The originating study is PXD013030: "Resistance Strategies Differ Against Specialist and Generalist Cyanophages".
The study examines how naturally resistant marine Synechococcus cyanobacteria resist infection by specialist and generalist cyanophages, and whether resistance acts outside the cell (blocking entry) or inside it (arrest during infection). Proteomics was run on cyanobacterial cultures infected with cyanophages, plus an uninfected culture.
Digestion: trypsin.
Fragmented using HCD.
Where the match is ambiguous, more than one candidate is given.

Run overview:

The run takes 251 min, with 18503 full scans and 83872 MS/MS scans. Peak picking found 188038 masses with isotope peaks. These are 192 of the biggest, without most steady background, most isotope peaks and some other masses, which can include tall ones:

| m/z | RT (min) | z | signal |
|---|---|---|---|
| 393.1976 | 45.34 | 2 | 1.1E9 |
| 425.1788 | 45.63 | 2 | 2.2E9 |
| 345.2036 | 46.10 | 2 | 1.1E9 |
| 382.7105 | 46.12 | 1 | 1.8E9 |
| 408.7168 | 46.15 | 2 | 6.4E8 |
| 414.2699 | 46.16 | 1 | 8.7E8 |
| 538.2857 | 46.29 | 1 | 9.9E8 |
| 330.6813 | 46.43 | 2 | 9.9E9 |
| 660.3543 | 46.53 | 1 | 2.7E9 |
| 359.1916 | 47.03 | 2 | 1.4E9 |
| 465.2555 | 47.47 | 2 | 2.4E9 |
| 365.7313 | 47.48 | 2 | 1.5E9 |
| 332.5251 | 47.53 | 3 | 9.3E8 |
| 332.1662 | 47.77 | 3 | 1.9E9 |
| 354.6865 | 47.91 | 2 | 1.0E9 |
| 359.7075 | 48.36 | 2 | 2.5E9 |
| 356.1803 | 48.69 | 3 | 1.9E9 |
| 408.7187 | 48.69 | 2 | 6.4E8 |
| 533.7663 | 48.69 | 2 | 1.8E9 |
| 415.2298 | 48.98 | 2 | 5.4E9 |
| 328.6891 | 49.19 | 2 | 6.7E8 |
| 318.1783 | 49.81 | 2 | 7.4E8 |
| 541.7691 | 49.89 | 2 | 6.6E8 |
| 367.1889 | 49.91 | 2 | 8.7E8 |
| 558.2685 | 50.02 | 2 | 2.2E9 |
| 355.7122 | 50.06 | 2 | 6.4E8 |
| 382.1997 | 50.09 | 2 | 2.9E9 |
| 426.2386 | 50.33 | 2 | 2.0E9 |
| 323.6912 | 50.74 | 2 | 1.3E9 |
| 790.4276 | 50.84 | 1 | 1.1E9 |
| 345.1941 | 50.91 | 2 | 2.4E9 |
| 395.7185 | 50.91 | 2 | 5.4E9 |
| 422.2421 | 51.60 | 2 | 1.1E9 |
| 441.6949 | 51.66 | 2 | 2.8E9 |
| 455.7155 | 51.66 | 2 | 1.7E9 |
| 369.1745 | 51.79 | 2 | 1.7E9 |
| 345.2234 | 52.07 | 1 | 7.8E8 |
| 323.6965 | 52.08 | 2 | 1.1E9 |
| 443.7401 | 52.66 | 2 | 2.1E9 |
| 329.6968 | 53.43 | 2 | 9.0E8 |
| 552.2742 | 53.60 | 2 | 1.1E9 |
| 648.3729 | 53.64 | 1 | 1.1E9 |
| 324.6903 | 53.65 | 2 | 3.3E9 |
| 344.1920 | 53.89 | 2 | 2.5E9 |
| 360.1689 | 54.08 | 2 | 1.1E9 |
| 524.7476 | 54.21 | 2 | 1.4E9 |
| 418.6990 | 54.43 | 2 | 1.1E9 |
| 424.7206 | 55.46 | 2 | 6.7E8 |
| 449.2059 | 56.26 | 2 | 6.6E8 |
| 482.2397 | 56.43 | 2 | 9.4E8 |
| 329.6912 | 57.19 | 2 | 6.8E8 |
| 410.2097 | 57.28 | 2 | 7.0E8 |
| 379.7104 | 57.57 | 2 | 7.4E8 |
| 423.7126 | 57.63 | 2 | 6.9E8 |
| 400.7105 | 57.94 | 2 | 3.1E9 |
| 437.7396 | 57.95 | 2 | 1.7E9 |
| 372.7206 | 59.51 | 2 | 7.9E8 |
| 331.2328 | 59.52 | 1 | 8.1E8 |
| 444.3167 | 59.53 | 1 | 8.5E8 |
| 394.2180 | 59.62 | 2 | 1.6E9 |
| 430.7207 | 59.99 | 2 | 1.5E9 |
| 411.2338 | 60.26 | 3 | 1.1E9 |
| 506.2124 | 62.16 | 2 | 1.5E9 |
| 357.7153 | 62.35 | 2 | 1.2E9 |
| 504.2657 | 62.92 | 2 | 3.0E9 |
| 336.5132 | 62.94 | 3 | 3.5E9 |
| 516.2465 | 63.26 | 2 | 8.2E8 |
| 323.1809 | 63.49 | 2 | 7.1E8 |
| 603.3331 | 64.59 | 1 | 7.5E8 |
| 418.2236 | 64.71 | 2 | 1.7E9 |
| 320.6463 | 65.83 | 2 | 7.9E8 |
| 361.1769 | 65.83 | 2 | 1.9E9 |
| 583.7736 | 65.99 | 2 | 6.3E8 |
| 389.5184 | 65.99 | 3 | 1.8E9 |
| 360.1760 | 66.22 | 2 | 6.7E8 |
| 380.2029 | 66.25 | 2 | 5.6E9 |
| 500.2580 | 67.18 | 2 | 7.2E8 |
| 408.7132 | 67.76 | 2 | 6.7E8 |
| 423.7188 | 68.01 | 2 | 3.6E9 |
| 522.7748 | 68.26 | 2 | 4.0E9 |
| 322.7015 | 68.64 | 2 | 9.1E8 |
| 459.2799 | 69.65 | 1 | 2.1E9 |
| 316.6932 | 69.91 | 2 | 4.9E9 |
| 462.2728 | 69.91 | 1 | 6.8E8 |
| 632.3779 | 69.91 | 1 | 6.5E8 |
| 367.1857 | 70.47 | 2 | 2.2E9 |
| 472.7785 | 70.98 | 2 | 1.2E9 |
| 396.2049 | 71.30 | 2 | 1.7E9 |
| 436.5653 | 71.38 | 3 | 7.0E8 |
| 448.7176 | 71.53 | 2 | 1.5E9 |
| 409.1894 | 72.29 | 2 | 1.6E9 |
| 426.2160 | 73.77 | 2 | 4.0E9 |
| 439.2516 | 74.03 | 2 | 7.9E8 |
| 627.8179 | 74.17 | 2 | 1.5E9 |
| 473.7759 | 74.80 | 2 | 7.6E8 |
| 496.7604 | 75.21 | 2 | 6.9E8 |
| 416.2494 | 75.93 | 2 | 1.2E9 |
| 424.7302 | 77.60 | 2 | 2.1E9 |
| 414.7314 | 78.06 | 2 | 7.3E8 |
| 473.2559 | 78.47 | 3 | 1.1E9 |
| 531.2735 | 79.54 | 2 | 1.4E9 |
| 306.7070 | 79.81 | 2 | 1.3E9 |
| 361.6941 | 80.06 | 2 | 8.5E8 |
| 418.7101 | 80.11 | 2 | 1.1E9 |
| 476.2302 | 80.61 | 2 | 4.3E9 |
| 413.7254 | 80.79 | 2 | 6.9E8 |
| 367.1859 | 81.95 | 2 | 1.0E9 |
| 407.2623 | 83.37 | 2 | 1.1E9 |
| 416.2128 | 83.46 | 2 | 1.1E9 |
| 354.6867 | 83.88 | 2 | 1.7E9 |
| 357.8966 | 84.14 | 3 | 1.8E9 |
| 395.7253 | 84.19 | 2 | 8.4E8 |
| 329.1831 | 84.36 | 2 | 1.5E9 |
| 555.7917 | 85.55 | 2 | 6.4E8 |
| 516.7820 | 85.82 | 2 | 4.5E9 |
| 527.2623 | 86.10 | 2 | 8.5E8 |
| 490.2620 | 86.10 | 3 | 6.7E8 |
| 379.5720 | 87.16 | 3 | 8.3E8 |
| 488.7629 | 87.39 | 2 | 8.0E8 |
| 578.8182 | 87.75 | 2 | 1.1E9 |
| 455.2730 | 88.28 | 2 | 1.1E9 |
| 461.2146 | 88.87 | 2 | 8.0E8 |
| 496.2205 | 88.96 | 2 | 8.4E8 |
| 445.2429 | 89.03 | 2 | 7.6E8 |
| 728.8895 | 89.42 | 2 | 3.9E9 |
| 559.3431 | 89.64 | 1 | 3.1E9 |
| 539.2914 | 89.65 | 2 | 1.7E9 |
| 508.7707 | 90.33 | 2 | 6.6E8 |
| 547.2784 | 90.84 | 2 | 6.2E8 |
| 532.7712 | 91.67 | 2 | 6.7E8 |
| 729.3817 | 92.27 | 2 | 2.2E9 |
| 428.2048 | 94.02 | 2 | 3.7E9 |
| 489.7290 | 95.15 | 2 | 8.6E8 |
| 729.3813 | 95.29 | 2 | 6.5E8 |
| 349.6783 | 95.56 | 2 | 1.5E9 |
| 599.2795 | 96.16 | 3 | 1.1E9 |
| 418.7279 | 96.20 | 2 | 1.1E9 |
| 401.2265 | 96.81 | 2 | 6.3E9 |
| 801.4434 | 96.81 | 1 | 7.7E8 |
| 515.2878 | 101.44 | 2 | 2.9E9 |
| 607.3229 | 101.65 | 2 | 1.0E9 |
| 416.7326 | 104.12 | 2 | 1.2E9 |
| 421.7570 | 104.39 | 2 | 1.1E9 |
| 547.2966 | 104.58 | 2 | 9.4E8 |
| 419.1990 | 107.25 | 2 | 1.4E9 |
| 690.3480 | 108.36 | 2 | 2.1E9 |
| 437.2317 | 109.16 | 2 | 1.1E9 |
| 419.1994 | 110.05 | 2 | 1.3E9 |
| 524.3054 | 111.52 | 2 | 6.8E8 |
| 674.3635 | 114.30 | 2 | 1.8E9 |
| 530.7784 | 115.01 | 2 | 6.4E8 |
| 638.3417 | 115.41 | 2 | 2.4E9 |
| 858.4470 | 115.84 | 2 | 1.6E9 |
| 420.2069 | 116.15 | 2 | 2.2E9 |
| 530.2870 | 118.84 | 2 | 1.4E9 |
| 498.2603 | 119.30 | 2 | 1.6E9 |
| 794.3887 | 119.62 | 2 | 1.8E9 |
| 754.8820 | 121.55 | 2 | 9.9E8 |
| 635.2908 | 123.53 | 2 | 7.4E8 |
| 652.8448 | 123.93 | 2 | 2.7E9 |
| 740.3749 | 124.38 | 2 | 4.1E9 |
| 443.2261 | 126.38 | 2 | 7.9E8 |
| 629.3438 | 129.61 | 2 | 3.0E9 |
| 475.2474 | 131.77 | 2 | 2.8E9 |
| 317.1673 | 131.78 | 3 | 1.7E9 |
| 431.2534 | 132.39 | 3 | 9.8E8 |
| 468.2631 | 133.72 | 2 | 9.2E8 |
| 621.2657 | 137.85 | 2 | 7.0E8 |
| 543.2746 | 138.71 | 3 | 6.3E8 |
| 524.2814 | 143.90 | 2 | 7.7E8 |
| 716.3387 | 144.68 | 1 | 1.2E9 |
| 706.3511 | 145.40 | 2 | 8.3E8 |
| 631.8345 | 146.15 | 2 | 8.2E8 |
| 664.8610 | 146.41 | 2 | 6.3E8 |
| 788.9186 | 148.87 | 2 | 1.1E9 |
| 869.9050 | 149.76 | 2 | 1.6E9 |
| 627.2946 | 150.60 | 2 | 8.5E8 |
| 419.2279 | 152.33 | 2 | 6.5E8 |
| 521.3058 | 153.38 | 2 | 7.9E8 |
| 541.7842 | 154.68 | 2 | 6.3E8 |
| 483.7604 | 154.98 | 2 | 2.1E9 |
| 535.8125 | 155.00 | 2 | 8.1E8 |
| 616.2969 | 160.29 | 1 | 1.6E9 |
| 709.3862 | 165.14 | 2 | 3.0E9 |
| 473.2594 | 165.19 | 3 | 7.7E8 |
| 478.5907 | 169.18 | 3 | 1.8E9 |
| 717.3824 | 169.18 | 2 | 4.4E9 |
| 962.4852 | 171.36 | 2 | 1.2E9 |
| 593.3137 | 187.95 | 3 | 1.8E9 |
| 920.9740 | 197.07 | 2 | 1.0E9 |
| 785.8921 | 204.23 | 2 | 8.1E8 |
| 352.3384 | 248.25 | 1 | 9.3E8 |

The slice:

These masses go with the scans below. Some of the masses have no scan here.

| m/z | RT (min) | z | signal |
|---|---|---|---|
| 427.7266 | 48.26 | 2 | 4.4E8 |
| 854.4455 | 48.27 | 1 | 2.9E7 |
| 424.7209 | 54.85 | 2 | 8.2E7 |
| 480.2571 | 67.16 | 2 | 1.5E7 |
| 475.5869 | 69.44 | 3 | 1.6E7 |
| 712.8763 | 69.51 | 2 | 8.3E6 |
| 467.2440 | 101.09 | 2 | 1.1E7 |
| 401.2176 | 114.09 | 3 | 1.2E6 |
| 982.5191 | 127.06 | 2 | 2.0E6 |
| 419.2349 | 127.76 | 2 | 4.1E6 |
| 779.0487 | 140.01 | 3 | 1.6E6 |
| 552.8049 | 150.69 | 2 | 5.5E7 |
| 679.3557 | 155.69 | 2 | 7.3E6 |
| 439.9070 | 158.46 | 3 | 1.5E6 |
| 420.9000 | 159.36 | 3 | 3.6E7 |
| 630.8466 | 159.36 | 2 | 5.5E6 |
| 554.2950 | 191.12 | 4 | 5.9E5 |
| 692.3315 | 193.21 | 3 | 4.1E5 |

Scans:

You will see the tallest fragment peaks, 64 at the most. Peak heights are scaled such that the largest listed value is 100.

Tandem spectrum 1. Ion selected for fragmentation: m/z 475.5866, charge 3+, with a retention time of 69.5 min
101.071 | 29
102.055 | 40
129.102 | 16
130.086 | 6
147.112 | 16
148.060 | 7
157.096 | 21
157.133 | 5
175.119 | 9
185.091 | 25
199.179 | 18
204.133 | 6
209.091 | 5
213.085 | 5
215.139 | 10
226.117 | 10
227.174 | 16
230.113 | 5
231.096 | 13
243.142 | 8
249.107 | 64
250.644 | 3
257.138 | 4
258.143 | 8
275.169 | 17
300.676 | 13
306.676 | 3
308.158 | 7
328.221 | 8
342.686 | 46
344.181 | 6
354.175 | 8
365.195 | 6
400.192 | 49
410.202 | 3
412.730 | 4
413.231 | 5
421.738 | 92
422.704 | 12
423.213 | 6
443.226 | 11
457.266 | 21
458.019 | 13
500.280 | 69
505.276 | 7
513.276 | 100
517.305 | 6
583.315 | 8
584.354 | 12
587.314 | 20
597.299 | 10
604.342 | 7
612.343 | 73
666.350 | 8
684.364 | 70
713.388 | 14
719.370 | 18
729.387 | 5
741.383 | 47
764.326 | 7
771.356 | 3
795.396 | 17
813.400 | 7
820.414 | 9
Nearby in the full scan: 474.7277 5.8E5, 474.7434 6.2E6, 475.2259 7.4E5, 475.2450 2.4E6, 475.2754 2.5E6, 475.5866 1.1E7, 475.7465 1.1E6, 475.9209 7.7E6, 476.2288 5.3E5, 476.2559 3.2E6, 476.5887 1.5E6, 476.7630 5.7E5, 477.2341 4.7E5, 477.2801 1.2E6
Assignments:
ion	m/z
b(4)	513.276
b(5)	612.343
y(6)	684.364
y(4)	500.280
b(3)	400.192
b(6)	741.383
y(6)²⁺	342.686
imm E	102.055
imm Q	101.071
internal-PS	185.091
internal-PS-CO	157.096
y(5)	587.314
y(7)-H2O	795.396
y(2)	275.169
y(1)-H2O	129.102
y(1)	147.112
a(6)	713.388
internal-PQ	226.117
y(2)-NH3	258.143
y(6)-H2O	666.350
internal-PQQ	354.175
y(7)	813.400
y(1)-NH3	130.086
b(4)²⁺	257.138
b(5)²⁺	306.676
internal-PSPQ	410.202
y(4)²⁺	250.644
Likeliest peptide: RQDLVEPSPQQK - high

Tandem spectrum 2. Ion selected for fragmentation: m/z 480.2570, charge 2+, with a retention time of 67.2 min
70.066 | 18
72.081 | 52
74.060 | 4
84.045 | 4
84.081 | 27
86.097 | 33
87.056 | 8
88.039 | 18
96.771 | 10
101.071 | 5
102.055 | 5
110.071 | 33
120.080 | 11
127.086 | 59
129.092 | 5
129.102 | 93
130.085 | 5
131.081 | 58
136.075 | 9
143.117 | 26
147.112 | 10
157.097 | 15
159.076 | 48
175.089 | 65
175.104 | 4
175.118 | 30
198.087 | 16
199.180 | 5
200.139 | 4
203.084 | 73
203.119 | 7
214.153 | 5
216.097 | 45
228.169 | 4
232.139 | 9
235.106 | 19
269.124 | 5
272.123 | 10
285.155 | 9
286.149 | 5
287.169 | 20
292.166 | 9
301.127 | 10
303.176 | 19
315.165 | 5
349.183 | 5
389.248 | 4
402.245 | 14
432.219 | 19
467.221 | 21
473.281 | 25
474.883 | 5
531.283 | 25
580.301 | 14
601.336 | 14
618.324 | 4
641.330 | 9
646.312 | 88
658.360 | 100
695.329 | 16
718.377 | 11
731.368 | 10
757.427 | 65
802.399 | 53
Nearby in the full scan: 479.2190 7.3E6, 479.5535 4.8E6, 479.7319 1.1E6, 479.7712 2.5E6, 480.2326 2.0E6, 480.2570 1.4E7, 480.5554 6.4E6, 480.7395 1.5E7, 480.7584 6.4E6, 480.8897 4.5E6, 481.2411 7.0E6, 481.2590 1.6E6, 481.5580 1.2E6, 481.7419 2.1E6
Assignments:
ion	m/z
y(6)	658.360
b(2)	203.084
y(7)	757.427
a(2)	175.089
imm V	72.081
y(1)	175.118
y(4)	473.281
y(2)	303.176
y(5)	601.336
y(3)	402.245
internal-VGQ	285.155
y(6)-NH3	641.330
y(2)-NH3	286.149
imm Q	101.071
imm Q-NH3	84.045
Likeliest peptide: AMVGQAVQR - high
Probable second peptide in the scan: SAGVDVEAGR, 2+, precursor 480.74. Ions: b(2) 159.076, b(3) 216.097, y(2) 232.139, b(4) 315.165, y(4) 432.219, y(5) 531.283, y(6) 646.312, y(8) 802.399

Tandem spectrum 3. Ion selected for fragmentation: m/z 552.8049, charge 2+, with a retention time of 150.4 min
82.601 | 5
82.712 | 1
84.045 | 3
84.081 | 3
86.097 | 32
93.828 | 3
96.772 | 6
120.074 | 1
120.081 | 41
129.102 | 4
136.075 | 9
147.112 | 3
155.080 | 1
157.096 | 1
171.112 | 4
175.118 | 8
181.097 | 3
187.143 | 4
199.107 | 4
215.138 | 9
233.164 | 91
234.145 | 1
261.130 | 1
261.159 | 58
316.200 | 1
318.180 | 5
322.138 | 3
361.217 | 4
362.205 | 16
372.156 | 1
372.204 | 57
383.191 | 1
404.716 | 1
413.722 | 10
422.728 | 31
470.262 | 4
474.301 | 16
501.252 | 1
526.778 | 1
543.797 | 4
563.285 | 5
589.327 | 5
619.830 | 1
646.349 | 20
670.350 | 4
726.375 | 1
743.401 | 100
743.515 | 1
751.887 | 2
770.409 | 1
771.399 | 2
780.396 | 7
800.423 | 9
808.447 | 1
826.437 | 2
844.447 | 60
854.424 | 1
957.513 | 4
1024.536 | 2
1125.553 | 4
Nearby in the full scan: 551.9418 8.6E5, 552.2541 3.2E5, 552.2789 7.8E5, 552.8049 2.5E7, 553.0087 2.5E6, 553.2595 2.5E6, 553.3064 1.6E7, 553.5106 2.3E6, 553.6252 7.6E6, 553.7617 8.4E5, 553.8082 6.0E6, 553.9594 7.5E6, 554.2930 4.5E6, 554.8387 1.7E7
Assignments:
ion	m/z
y(7)	743.401
a(2)	233.164
y(8)	844.447
b(2)	261.159
y(7)²⁺	372.204
imm F	120.081
imm L/I	86.097
y(8)²⁺	422.728
y(6)	646.349
y(4)	474.301
b(3)	362.205
y(8)-H2O²⁺	413.722
internal-IT	215.138
y(1)	175.118
y(5)	589.327
internal-IT-CO	187.143
internal-TP	199.107
parent-H2O²⁺	543.797
y(9)-H2O²⁺	470.262
internal-TP-CO	171.112
y(3)	361.217
internal-TP-H2O	181.097
y(8)-H2O	826.437
internal-PGDL	383.191
internal-PG	155.080
b(7)-H2O	726.375
Likeliest peptide: FITPGDLSVR - high

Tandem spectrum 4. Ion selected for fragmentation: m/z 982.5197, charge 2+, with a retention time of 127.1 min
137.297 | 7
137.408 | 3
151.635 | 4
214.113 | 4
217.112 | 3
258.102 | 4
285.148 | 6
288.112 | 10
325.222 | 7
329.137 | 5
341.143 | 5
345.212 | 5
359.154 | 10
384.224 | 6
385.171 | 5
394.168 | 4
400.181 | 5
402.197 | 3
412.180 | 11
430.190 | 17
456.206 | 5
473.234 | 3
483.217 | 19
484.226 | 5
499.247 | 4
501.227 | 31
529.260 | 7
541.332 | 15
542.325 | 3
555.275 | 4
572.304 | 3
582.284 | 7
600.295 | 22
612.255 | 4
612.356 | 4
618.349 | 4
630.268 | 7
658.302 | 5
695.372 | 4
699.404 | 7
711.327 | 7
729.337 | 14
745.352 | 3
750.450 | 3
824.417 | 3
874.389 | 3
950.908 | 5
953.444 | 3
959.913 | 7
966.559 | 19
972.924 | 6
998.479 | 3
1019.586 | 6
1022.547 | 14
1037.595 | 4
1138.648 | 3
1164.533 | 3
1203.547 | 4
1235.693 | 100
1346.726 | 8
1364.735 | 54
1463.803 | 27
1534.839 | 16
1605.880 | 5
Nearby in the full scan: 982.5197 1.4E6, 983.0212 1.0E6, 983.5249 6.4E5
Assignments:
ion	m/z
y(13)	1235.693
y(14)	1364.735
b(6)	501.227
y(15)	1463.803
b(7)	600.295
y(10)	966.559
b(6)-H2O	483.217
b(5)	430.190
y(16)	1534.839
y(5)	541.332
b(8)	729.337
b(5)-H2O	412.180
b(4)	359.154
y(14)-H2O	1346.726
y(7)	699.404
internal-PVK	325.222
b(7)-H2O	582.284
b(8)-H2O	711.327
y(11)-H2O	1019.586
y(3)	345.212
y(17)	1605.880
b(4)-H2O	341.143
y(11)	1037.595
y(13)²⁺	618.349
a(5)	402.197
a(6)	473.234
b(11)	998.479
a(7)	572.304
y(12)	1138.648
Likeliest peptide: TDAAAAVEPTAPAVSAPVKPT - high

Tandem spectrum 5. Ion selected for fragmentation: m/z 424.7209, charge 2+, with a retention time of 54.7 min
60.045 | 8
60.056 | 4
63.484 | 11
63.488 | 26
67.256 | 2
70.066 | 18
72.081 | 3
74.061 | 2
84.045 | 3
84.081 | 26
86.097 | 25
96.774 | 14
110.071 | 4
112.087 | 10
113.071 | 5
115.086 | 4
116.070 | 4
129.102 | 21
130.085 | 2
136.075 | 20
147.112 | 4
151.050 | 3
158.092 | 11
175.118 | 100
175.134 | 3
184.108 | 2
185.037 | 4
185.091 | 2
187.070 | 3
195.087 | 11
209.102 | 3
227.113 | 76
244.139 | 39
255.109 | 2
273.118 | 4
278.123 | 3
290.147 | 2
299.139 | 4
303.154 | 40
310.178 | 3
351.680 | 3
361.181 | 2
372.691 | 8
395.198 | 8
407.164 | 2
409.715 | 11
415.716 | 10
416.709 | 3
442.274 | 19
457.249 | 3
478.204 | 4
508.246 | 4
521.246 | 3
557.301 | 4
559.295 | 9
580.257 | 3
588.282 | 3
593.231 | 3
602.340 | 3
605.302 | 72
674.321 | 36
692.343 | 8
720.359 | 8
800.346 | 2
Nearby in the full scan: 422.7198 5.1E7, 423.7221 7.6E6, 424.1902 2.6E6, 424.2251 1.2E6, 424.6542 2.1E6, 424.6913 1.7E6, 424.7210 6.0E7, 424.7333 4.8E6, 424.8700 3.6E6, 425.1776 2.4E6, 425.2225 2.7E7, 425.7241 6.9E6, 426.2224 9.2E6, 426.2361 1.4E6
Assignments:
ion	m/z
y(1)	175.118
b(2)-NH3	227.113
y(5)	605.302
y(5)²⁺	303.154
b(2)	244.139
b(6)	674.321
imm P	70.066
y(1)-NH3	158.092
parent-H2O²⁺	415.716
imm R-NH3	112.087
b(5)	559.295
a(1)	60.045
y(6)-NH3²⁺	372.691
y(2)-NH3	273.118
y(4)	508.246
internal-AD	187.070
y(3)	361.181
y(2)	290.147
Likeliest peptide: SRPFADR - high

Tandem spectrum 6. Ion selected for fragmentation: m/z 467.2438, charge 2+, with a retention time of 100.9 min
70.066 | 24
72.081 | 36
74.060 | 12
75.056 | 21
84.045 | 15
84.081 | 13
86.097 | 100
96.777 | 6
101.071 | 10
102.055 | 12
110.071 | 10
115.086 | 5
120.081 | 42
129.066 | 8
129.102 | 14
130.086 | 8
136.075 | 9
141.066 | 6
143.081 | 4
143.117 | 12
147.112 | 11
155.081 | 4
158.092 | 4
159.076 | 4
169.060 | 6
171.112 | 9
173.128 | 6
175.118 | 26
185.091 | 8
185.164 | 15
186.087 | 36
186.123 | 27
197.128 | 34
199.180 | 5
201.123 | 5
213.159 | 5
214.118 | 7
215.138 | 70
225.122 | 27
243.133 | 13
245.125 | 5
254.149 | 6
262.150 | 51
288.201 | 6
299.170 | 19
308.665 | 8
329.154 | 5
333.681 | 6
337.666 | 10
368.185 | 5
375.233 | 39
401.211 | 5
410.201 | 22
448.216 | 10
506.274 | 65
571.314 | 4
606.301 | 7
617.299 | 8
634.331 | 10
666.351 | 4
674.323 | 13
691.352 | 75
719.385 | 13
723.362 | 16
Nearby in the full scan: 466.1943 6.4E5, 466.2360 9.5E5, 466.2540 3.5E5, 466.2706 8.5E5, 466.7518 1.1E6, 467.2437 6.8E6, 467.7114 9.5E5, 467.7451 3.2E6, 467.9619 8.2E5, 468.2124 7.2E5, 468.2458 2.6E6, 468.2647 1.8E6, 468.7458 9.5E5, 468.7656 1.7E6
Assignments:
ion	m/z
imm L/I	86.097
y(6)	691.352
a(2)	215.138
y(4)	506.274
y(2)	262.150
y(3)	375.233
internal-GQ	186.087
b(2)-H2O	225.122
y(1)	175.118
b(4)-H2O	410.201
internal-LGQ	299.170
imm E-H2O	84.045
b(2)	243.133
y(6)-NH3	674.323
internal-LG-CO	143.117
a(1)	102.055
y(5)	634.331
imm Q	101.071
y(6)-NH3²⁺	337.666
internal-LG	171.112
y(5)-NH3	617.299
y(5)-H2O²⁺	308.665
internal-IS-CO	173.128
internal-IS	201.123
y(2)-NH3	245.125
y(1)-NH3	158.092
Likeliest peptide: ELGQMISR - high

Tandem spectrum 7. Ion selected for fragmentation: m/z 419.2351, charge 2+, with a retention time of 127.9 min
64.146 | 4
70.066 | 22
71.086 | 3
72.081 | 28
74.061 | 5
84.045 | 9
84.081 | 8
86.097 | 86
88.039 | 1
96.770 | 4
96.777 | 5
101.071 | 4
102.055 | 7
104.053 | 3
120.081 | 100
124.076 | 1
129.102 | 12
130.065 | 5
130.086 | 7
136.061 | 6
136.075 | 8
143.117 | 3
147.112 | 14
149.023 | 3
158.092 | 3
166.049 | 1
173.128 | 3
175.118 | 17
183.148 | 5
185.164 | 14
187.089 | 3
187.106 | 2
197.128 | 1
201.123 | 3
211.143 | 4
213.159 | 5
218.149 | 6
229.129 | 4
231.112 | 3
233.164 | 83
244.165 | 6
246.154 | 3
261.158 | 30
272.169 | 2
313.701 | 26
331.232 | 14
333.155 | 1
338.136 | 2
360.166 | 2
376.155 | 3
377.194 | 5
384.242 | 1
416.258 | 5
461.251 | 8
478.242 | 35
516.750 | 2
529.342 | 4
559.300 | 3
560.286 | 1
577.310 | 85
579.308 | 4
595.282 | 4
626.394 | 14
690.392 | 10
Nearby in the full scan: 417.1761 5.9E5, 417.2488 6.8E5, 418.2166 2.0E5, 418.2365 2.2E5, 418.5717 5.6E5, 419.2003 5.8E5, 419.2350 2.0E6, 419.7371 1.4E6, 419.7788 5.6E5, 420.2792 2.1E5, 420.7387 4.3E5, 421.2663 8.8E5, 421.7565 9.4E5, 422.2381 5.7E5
Assignments:
ion	m/z
imm F	120.081
imm L/I	86.097
y(5)	577.310
a(2)	233.164
y(4)	478.242
b(2)	261.158
imm V	72.081
y(1)	175.118
internal-LV-CO	185.164
y(6)	690.392
imm T	74.061
internal-LV	213.159
y(3)	377.194
y(2)-NH3	229.129
imm M	104.053
y(1)-NH3	158.092
internal-VT	201.123
internal-VT-CO	173.128
y(4)-NH3²⁺	231.112
y(5)-H2O	559.300
y(2)	246.154
y(3)-NH3	360.166
y(5)-NH3	560.286
Likeliest peptide: FLVTMAR - high

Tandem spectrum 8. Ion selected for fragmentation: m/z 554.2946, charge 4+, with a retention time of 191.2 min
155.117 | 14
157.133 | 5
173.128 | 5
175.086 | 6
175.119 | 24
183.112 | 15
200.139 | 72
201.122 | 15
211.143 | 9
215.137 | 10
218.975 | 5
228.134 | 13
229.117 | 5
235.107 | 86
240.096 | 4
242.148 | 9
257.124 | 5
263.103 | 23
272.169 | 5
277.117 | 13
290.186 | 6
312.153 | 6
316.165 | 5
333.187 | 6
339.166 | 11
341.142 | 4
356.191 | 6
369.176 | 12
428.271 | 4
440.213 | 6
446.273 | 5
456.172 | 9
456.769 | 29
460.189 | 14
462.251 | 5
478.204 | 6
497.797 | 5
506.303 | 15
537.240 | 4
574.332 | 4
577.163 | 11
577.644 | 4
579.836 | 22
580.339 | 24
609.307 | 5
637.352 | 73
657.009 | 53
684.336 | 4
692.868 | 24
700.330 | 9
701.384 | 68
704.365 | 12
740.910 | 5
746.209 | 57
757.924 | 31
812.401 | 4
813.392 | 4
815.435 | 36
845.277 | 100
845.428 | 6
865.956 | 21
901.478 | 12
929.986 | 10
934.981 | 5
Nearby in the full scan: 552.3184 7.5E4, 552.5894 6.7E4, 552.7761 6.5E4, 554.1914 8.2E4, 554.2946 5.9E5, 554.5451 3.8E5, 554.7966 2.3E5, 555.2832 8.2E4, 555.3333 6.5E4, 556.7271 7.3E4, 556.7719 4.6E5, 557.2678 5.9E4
Assignments:
ion	m/z
internal-DF-CO	235.107
y(10)²⁺	637.352
a(2)	200.139
y(11)²⁺	701.384
y(13)²⁺	815.435
y(12)²⁺	757.924
y(7)²⁺	456.769
y(11)-NH3²⁺	692.868
y(1)	175.119
y(9)²⁺+i	580.339
internal-DF	263.103
y(9)²⁺	579.836
y(14)²⁺	865.956
y(8)²⁺	506.303
internal-DL-CO	201.122
b(2)	228.134
y(15)²⁺	901.478
b(3)-NH3	339.166
y(16)²⁺	929.986
b(7)	700.330
internal-IQ	242.148
b(3)	356.191
y(2)	272.169
internal-DL	229.117
internal-QGA	257.124
y(8)-NH3²⁺	497.797
y(14)³⁺	577.644
y(3)	428.271
Likeliest peptide: NIQGATDLQDFVGK(cam)LERPR - low; NIQGATDLQDFVGKLE(cam)RPR - very low
The fragments leave the site open.

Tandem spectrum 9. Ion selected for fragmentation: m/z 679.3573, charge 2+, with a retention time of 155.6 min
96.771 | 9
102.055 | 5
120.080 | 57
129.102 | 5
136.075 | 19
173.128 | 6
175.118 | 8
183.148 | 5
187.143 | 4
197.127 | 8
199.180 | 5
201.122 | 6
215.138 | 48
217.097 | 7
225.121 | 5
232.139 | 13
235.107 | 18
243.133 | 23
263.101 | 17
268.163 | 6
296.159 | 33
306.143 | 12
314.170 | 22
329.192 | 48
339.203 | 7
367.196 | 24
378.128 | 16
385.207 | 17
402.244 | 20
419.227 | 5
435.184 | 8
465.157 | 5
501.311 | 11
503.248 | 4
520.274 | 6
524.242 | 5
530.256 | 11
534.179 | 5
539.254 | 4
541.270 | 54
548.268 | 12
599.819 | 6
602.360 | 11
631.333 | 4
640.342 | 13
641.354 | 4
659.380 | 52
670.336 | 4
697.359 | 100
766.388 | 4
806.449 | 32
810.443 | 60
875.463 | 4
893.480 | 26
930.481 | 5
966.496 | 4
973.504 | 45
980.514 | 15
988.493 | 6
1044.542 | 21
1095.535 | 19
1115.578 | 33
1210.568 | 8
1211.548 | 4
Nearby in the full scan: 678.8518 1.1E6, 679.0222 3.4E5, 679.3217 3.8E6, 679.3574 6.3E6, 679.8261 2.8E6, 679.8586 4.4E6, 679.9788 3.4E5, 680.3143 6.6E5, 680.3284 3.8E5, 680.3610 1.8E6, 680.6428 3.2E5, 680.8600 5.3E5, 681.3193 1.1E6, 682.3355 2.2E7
Assignments:
ion	m/z
y(7)	697.359
y(8)	810.443
y(5)	541.270
y(3)	329.192
a(2)	215.138
y(9)	973.504
b(3)-H2O	296.159
y(11)	1115.578
b(4)-H2O	367.196
b(2)	243.133
b(3)	314.170
y(10)	1044.542
imm Y	136.075
internal-AY	235.107
b(4)	385.207
y(6)	640.342
internal-AAY	306.143
b(5)	548.268
b(5)-H2O	530.256
y(1)	175.118
internal-VP	197.127
a(5)	520.274
b(2)-H2O	225.121
internal-IAAY	419.227
y(5)-NH3	524.242
a(1)	102.055
Likeliest peptide: EIAAYLGVPDGPR - high

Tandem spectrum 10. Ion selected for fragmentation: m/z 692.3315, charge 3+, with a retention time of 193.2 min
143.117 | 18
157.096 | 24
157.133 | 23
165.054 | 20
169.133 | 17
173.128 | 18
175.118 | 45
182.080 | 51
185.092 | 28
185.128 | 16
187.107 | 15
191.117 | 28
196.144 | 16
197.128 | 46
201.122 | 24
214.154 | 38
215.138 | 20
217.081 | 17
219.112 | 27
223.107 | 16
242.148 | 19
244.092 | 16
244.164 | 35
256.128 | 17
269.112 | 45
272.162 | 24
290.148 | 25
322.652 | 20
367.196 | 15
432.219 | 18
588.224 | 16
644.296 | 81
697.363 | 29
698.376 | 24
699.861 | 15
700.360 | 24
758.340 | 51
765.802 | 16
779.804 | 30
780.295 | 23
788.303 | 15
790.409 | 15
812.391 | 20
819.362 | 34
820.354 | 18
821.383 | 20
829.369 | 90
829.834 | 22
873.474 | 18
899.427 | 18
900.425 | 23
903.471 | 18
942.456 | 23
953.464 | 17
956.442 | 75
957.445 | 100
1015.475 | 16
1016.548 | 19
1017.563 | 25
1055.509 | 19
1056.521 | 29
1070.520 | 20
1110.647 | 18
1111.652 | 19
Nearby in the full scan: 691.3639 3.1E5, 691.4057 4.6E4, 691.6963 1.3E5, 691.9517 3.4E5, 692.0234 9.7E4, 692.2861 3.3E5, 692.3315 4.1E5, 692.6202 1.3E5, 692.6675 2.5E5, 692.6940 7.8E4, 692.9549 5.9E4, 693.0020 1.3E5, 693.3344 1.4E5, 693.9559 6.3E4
Assignments:
ion	m/z
y(7)	829.369
y(5)	644.296
y(6)	758.340
y(1)	175.118
a(2)	191.117
b(2)	219.112
b(3)	290.148
y(8)	942.456
y(10)	1070.520
y(5)²⁺	322.652
internal-GAI	242.148
y(3)	432.219
Likeliest peptide: AFAAMAELEAGAIANPDEQR - fairly high

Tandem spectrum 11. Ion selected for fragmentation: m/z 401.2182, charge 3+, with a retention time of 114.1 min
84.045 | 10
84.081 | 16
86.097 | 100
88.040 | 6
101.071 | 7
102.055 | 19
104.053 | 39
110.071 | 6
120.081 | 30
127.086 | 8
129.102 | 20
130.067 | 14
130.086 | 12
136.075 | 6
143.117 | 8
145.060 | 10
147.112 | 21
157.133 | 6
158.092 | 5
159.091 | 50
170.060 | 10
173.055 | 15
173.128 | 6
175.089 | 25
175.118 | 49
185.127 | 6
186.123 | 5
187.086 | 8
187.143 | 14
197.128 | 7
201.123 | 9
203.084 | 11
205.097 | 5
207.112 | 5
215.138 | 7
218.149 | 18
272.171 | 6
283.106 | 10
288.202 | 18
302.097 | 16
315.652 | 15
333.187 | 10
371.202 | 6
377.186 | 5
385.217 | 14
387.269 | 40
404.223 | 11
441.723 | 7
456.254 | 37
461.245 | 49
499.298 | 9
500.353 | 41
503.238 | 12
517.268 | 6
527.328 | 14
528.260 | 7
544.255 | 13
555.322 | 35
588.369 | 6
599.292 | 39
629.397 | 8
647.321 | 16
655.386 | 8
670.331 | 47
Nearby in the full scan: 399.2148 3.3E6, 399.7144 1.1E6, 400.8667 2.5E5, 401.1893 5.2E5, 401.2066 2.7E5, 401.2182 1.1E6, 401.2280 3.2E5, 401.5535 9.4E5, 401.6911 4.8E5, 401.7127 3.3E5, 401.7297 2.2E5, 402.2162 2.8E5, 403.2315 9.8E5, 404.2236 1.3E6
Assignments:
ion	m/z
imm L/I	86.097
imm W	159.091
y(5)	461.245
y(1)	175.118
b(4)	456.254
b(5)	555.322
y(6)	647.321
y(6)-NH3²⁺	315.652
b(3)	385.217
a(5)	527.328
y(4)	404.223
y(3)	333.187
b(2)-NH3²⁺	127.086
imm D	88.040
b(6)²⁺	371.202
y(1)-NH3	158.092
Likeliest peptide: RLDAVWGASAR - high

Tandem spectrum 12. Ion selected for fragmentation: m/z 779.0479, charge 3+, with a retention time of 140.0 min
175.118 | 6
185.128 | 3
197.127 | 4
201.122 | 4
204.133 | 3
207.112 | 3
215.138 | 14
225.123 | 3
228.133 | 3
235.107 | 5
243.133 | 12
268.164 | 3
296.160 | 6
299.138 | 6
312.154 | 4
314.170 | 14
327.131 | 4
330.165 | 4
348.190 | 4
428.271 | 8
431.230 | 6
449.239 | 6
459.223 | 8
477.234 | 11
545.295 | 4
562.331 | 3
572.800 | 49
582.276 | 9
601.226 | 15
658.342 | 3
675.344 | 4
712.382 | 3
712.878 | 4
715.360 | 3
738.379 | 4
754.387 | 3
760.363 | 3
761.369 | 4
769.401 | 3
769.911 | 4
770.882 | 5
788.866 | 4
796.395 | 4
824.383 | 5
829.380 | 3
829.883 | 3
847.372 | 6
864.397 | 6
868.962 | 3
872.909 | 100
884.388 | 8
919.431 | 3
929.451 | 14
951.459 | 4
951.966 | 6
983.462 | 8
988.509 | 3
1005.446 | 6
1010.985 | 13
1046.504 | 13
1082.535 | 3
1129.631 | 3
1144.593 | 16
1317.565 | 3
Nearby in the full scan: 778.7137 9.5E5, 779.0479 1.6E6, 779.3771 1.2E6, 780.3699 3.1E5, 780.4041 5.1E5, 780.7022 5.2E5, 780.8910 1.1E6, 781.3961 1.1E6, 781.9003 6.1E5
Assignments:
ion	m/z
y(16)²⁺	872.909
y(10)²⁺	572.800
y(10)	1144.593
internal-PAGEMD	601.226
a(2)	215.138
b(3)	314.170
y(17)²⁺	929.451
y(19)²⁺	1046.504
y(18)²⁺	1010.985
b(2)	243.133
b(4)	477.234
y(3)	428.271
b(4)-H2O	459.223
y(1)	175.118
b(3)-H2O	296.160
y(16)-NH3²⁺	864.397
a(4)	449.239
y(15)²⁺	824.383
internal-AY	235.107
y(14)²⁺	788.866
internal-VP	197.127
internal-PND	327.131
internal-LAY	348.190
internal-LA	185.128
internal-AY-CO	207.112
b(2)-H2O	225.123
y(6)	754.387
Likeliest peptide: ELAYLPAGEMDPHGVPNDRPR isolated at M+1 - high

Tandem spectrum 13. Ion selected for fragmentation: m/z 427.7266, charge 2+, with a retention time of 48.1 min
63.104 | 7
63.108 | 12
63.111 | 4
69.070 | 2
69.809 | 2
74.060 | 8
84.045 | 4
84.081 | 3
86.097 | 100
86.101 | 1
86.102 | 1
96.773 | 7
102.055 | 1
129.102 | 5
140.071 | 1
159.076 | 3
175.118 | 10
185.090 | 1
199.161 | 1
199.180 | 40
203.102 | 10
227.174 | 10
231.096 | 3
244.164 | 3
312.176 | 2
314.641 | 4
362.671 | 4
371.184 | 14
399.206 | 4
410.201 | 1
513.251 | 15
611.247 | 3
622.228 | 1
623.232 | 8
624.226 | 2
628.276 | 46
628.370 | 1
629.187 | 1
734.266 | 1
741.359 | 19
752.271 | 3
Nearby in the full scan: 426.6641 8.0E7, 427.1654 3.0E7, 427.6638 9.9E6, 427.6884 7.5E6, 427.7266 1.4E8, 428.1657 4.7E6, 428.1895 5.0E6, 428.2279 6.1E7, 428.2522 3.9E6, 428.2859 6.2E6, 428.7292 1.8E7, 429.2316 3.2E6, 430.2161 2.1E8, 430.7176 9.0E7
Assignments:
ion	m/z
imm L/I	86.097
y(5)	628.276
a(2)	199.180
y(6)	741.359
y(4)	513.251
y(6)²⁺	371.184
b(2)	227.174
y(1)	175.118
y(3)	399.206
y(6)-NH3²⁺	362.671
y(5)²⁺	314.641
y(5)-NH3	611.247
y(2)	312.176
Likeliest peptide: ILDNSHR - high

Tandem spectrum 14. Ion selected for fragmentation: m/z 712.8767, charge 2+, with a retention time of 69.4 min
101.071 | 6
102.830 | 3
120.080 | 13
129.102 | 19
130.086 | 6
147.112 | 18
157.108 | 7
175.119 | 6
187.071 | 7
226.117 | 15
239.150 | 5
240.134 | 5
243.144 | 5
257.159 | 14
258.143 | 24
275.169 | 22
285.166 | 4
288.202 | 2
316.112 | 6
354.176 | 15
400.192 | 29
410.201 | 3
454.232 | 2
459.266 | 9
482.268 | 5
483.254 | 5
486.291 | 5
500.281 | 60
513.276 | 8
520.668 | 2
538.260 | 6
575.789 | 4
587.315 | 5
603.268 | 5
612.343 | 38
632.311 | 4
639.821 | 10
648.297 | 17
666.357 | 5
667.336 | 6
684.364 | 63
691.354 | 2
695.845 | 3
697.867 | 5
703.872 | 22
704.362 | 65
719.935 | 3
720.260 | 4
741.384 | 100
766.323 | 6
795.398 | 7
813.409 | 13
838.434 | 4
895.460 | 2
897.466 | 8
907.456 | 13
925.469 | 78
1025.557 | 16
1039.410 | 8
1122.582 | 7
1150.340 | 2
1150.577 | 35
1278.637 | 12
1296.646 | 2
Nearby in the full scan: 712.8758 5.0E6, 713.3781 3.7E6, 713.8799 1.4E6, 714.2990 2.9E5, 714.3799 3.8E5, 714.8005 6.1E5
The same neutral mass as scan 1, at another charge and at about the same time. The peaks in common include scan 1's b(5), b(6), y(1), y(2), y(4), y(5), y(6) and y(7).
Assignments:
ion	m/z
b(6)	741.384
b(8)	925.469
parent-NH3²⁺	704.362
y(6)	684.364
y(4)	500.281
b(5)	612.343
b(10)	1150.577
b(3)	400.192
y(2)-NH3	258.143
parent-H2O²⁺	703.872
y(2)	275.169
y(1)-H2O	129.102
y(1)	147.112
y(9)	1025.557
internal-PQQ	354.176
internal-PQ	226.117
y(2)-H2O	257.159
y(7)	813.409
b(8)-H2O	907.456
b(11)	1278.637
b(11)²⁺	639.821
b(4)	513.276
y(7)-H2O	795.398
y(10)-H2O	1122.582
y(1)-NH3	130.086
internal-PSPQQ	538.260
imm Q	101.071
y(6)-NH3	667.336
y(4)-NH3	483.254
y(6)-H2O	666.357
y(4)-H2O	482.268
y(5)	587.315
b(2)	285.166
b(7)	838.434
b(10)²⁺	575.789
internal-PSPQ	410.201
b(8)-H2O²⁺	454.232
Likeliest peptide: RQDLVEPSPQQK - high

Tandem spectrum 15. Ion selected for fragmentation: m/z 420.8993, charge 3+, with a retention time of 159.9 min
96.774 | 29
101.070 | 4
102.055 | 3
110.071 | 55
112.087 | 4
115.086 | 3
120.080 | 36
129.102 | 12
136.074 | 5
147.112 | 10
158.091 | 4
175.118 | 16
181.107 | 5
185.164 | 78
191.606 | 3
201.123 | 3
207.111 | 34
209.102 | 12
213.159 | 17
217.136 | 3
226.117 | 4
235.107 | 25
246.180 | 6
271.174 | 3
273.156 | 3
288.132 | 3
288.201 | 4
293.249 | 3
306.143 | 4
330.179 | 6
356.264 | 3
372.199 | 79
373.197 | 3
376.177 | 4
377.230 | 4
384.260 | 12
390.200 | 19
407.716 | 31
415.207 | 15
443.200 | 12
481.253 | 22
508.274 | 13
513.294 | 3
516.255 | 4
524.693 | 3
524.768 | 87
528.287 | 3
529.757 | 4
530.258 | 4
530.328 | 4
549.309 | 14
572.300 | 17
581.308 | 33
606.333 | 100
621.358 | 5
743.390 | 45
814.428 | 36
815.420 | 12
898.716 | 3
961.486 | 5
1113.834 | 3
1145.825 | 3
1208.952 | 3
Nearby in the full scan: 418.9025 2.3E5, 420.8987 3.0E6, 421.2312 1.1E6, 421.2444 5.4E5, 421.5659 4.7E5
Assignments:
ion	m/z
y(5)	606.333
y(9)²⁺	524.768
y(6)²⁺	372.199
a(2)	185.164
imm H	110.071
y(6)	743.390
imm F	120.080
y(7)	814.428
internal-SF-CO	207.111
y(10)²⁺	581.308
y(7)²⁺	407.716
internal-SF	235.107
y(8)²⁺	481.253
y(10)-H2O²⁺	572.300
b(2)	213.159
y(1)	175.118
y(4)	549.309
internal-SFAH	443.200
internal-AH	209.102
internal-AH-CO	181.107
y(8)	961.486
y(9)-NH3²⁺	516.255
y(2)	288.201
y(1)-NH3	158.091
imm R-NH3	112.087
internal-SFA	306.143
internal-SFA-H2O	288.132
y(2)-NH3	271.174
internal-LS	201.123
Likeliest peptide: VLSFAHGFNIR - high

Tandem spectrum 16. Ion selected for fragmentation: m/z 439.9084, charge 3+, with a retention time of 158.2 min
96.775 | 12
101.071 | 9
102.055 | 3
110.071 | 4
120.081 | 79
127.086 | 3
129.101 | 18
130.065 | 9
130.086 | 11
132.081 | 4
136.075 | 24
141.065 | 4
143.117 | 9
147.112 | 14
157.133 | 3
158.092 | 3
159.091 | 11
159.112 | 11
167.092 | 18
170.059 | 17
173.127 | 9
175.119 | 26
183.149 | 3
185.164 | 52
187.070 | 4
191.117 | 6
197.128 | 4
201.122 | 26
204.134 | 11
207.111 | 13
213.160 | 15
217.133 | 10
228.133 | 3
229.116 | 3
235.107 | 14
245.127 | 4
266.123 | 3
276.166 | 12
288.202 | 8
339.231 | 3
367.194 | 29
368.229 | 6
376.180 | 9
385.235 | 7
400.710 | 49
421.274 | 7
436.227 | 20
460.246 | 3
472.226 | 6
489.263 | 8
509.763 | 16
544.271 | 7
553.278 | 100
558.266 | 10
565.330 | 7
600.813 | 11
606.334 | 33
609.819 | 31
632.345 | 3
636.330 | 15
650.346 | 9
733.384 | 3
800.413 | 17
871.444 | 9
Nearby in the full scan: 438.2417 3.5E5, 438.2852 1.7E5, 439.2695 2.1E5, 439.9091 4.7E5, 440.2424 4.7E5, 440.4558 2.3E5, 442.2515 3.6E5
Relative to scan 15, the neutral mass is about 57.03 Da heavier. Shared peaks include that scan's b(2), y(1), y(2) and y(5). Shifted by that mass, divided by the ion's charge: scan 15's y(6) to 800.413, y(6)²⁺ to 400.710, y(7) to 871.444, y(7)²⁺ to 436.227, y(8)²⁺ to 509.763.
Assignments:
ion	m/z
y(9)²⁺	553.278
imm F	120.081
a(2)	185.164
y(6)²⁺	400.710
y(5)	606.334
y(10)²⁺	609.819
y(1)	175.119
internal-LS	201.122
y(7)²⁺	436.227
y(6)	800.413
y(8)²⁺	509.763
b(2)	213.160
internal-SF	235.107
internal-SF-CO	207.111
y(10)-H2O²⁺	600.813
internal-LS-CO	173.127
y(7)	871.444
y(2)	288.202
y(9)-H2O²⁺	544.271
imm H	110.071
internal-AH(cam)	266.123
internal-NI	228.133
y(1)-NH3	158.092
Likeliest peptide: VLSFAH(cam)GFNIR - medium

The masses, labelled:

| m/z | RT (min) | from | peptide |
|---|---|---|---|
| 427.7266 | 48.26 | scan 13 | ILDNSHR |
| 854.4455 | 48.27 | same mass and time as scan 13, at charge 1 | ILDNSHR |
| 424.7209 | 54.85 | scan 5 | SRPFADR |
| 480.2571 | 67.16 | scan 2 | AMVGQAVQR |
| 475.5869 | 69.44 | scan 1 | RQDLVEPSPQQK |
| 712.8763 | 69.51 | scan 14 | RQDLVEPSPQQK |
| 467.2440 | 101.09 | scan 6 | ELGQMISR |
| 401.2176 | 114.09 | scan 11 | RLDAVWGASAR |
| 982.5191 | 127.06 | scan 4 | TDAAAAVEPTAPAVSAPVKPT |
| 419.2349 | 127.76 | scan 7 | FLVTMAR |
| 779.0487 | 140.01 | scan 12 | ELAYLPAGEMDPHGVPNDRPR isolated at M+1 |
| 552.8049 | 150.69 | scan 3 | FITPGDLSVR |
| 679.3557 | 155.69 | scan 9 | EIAAYLGVPDGPR |
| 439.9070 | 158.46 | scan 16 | VLSFAH(cam)GFNIR (uncertain) |
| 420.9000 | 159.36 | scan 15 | VLSFAHGFNIR |
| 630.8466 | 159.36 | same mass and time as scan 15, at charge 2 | VLSFAHGFNIR |
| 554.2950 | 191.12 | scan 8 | NIQGATDLQDFVGK(cam)LERPR (uncertain) |
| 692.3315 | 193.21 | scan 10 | AFAAMAELEAGAIANPDEQR |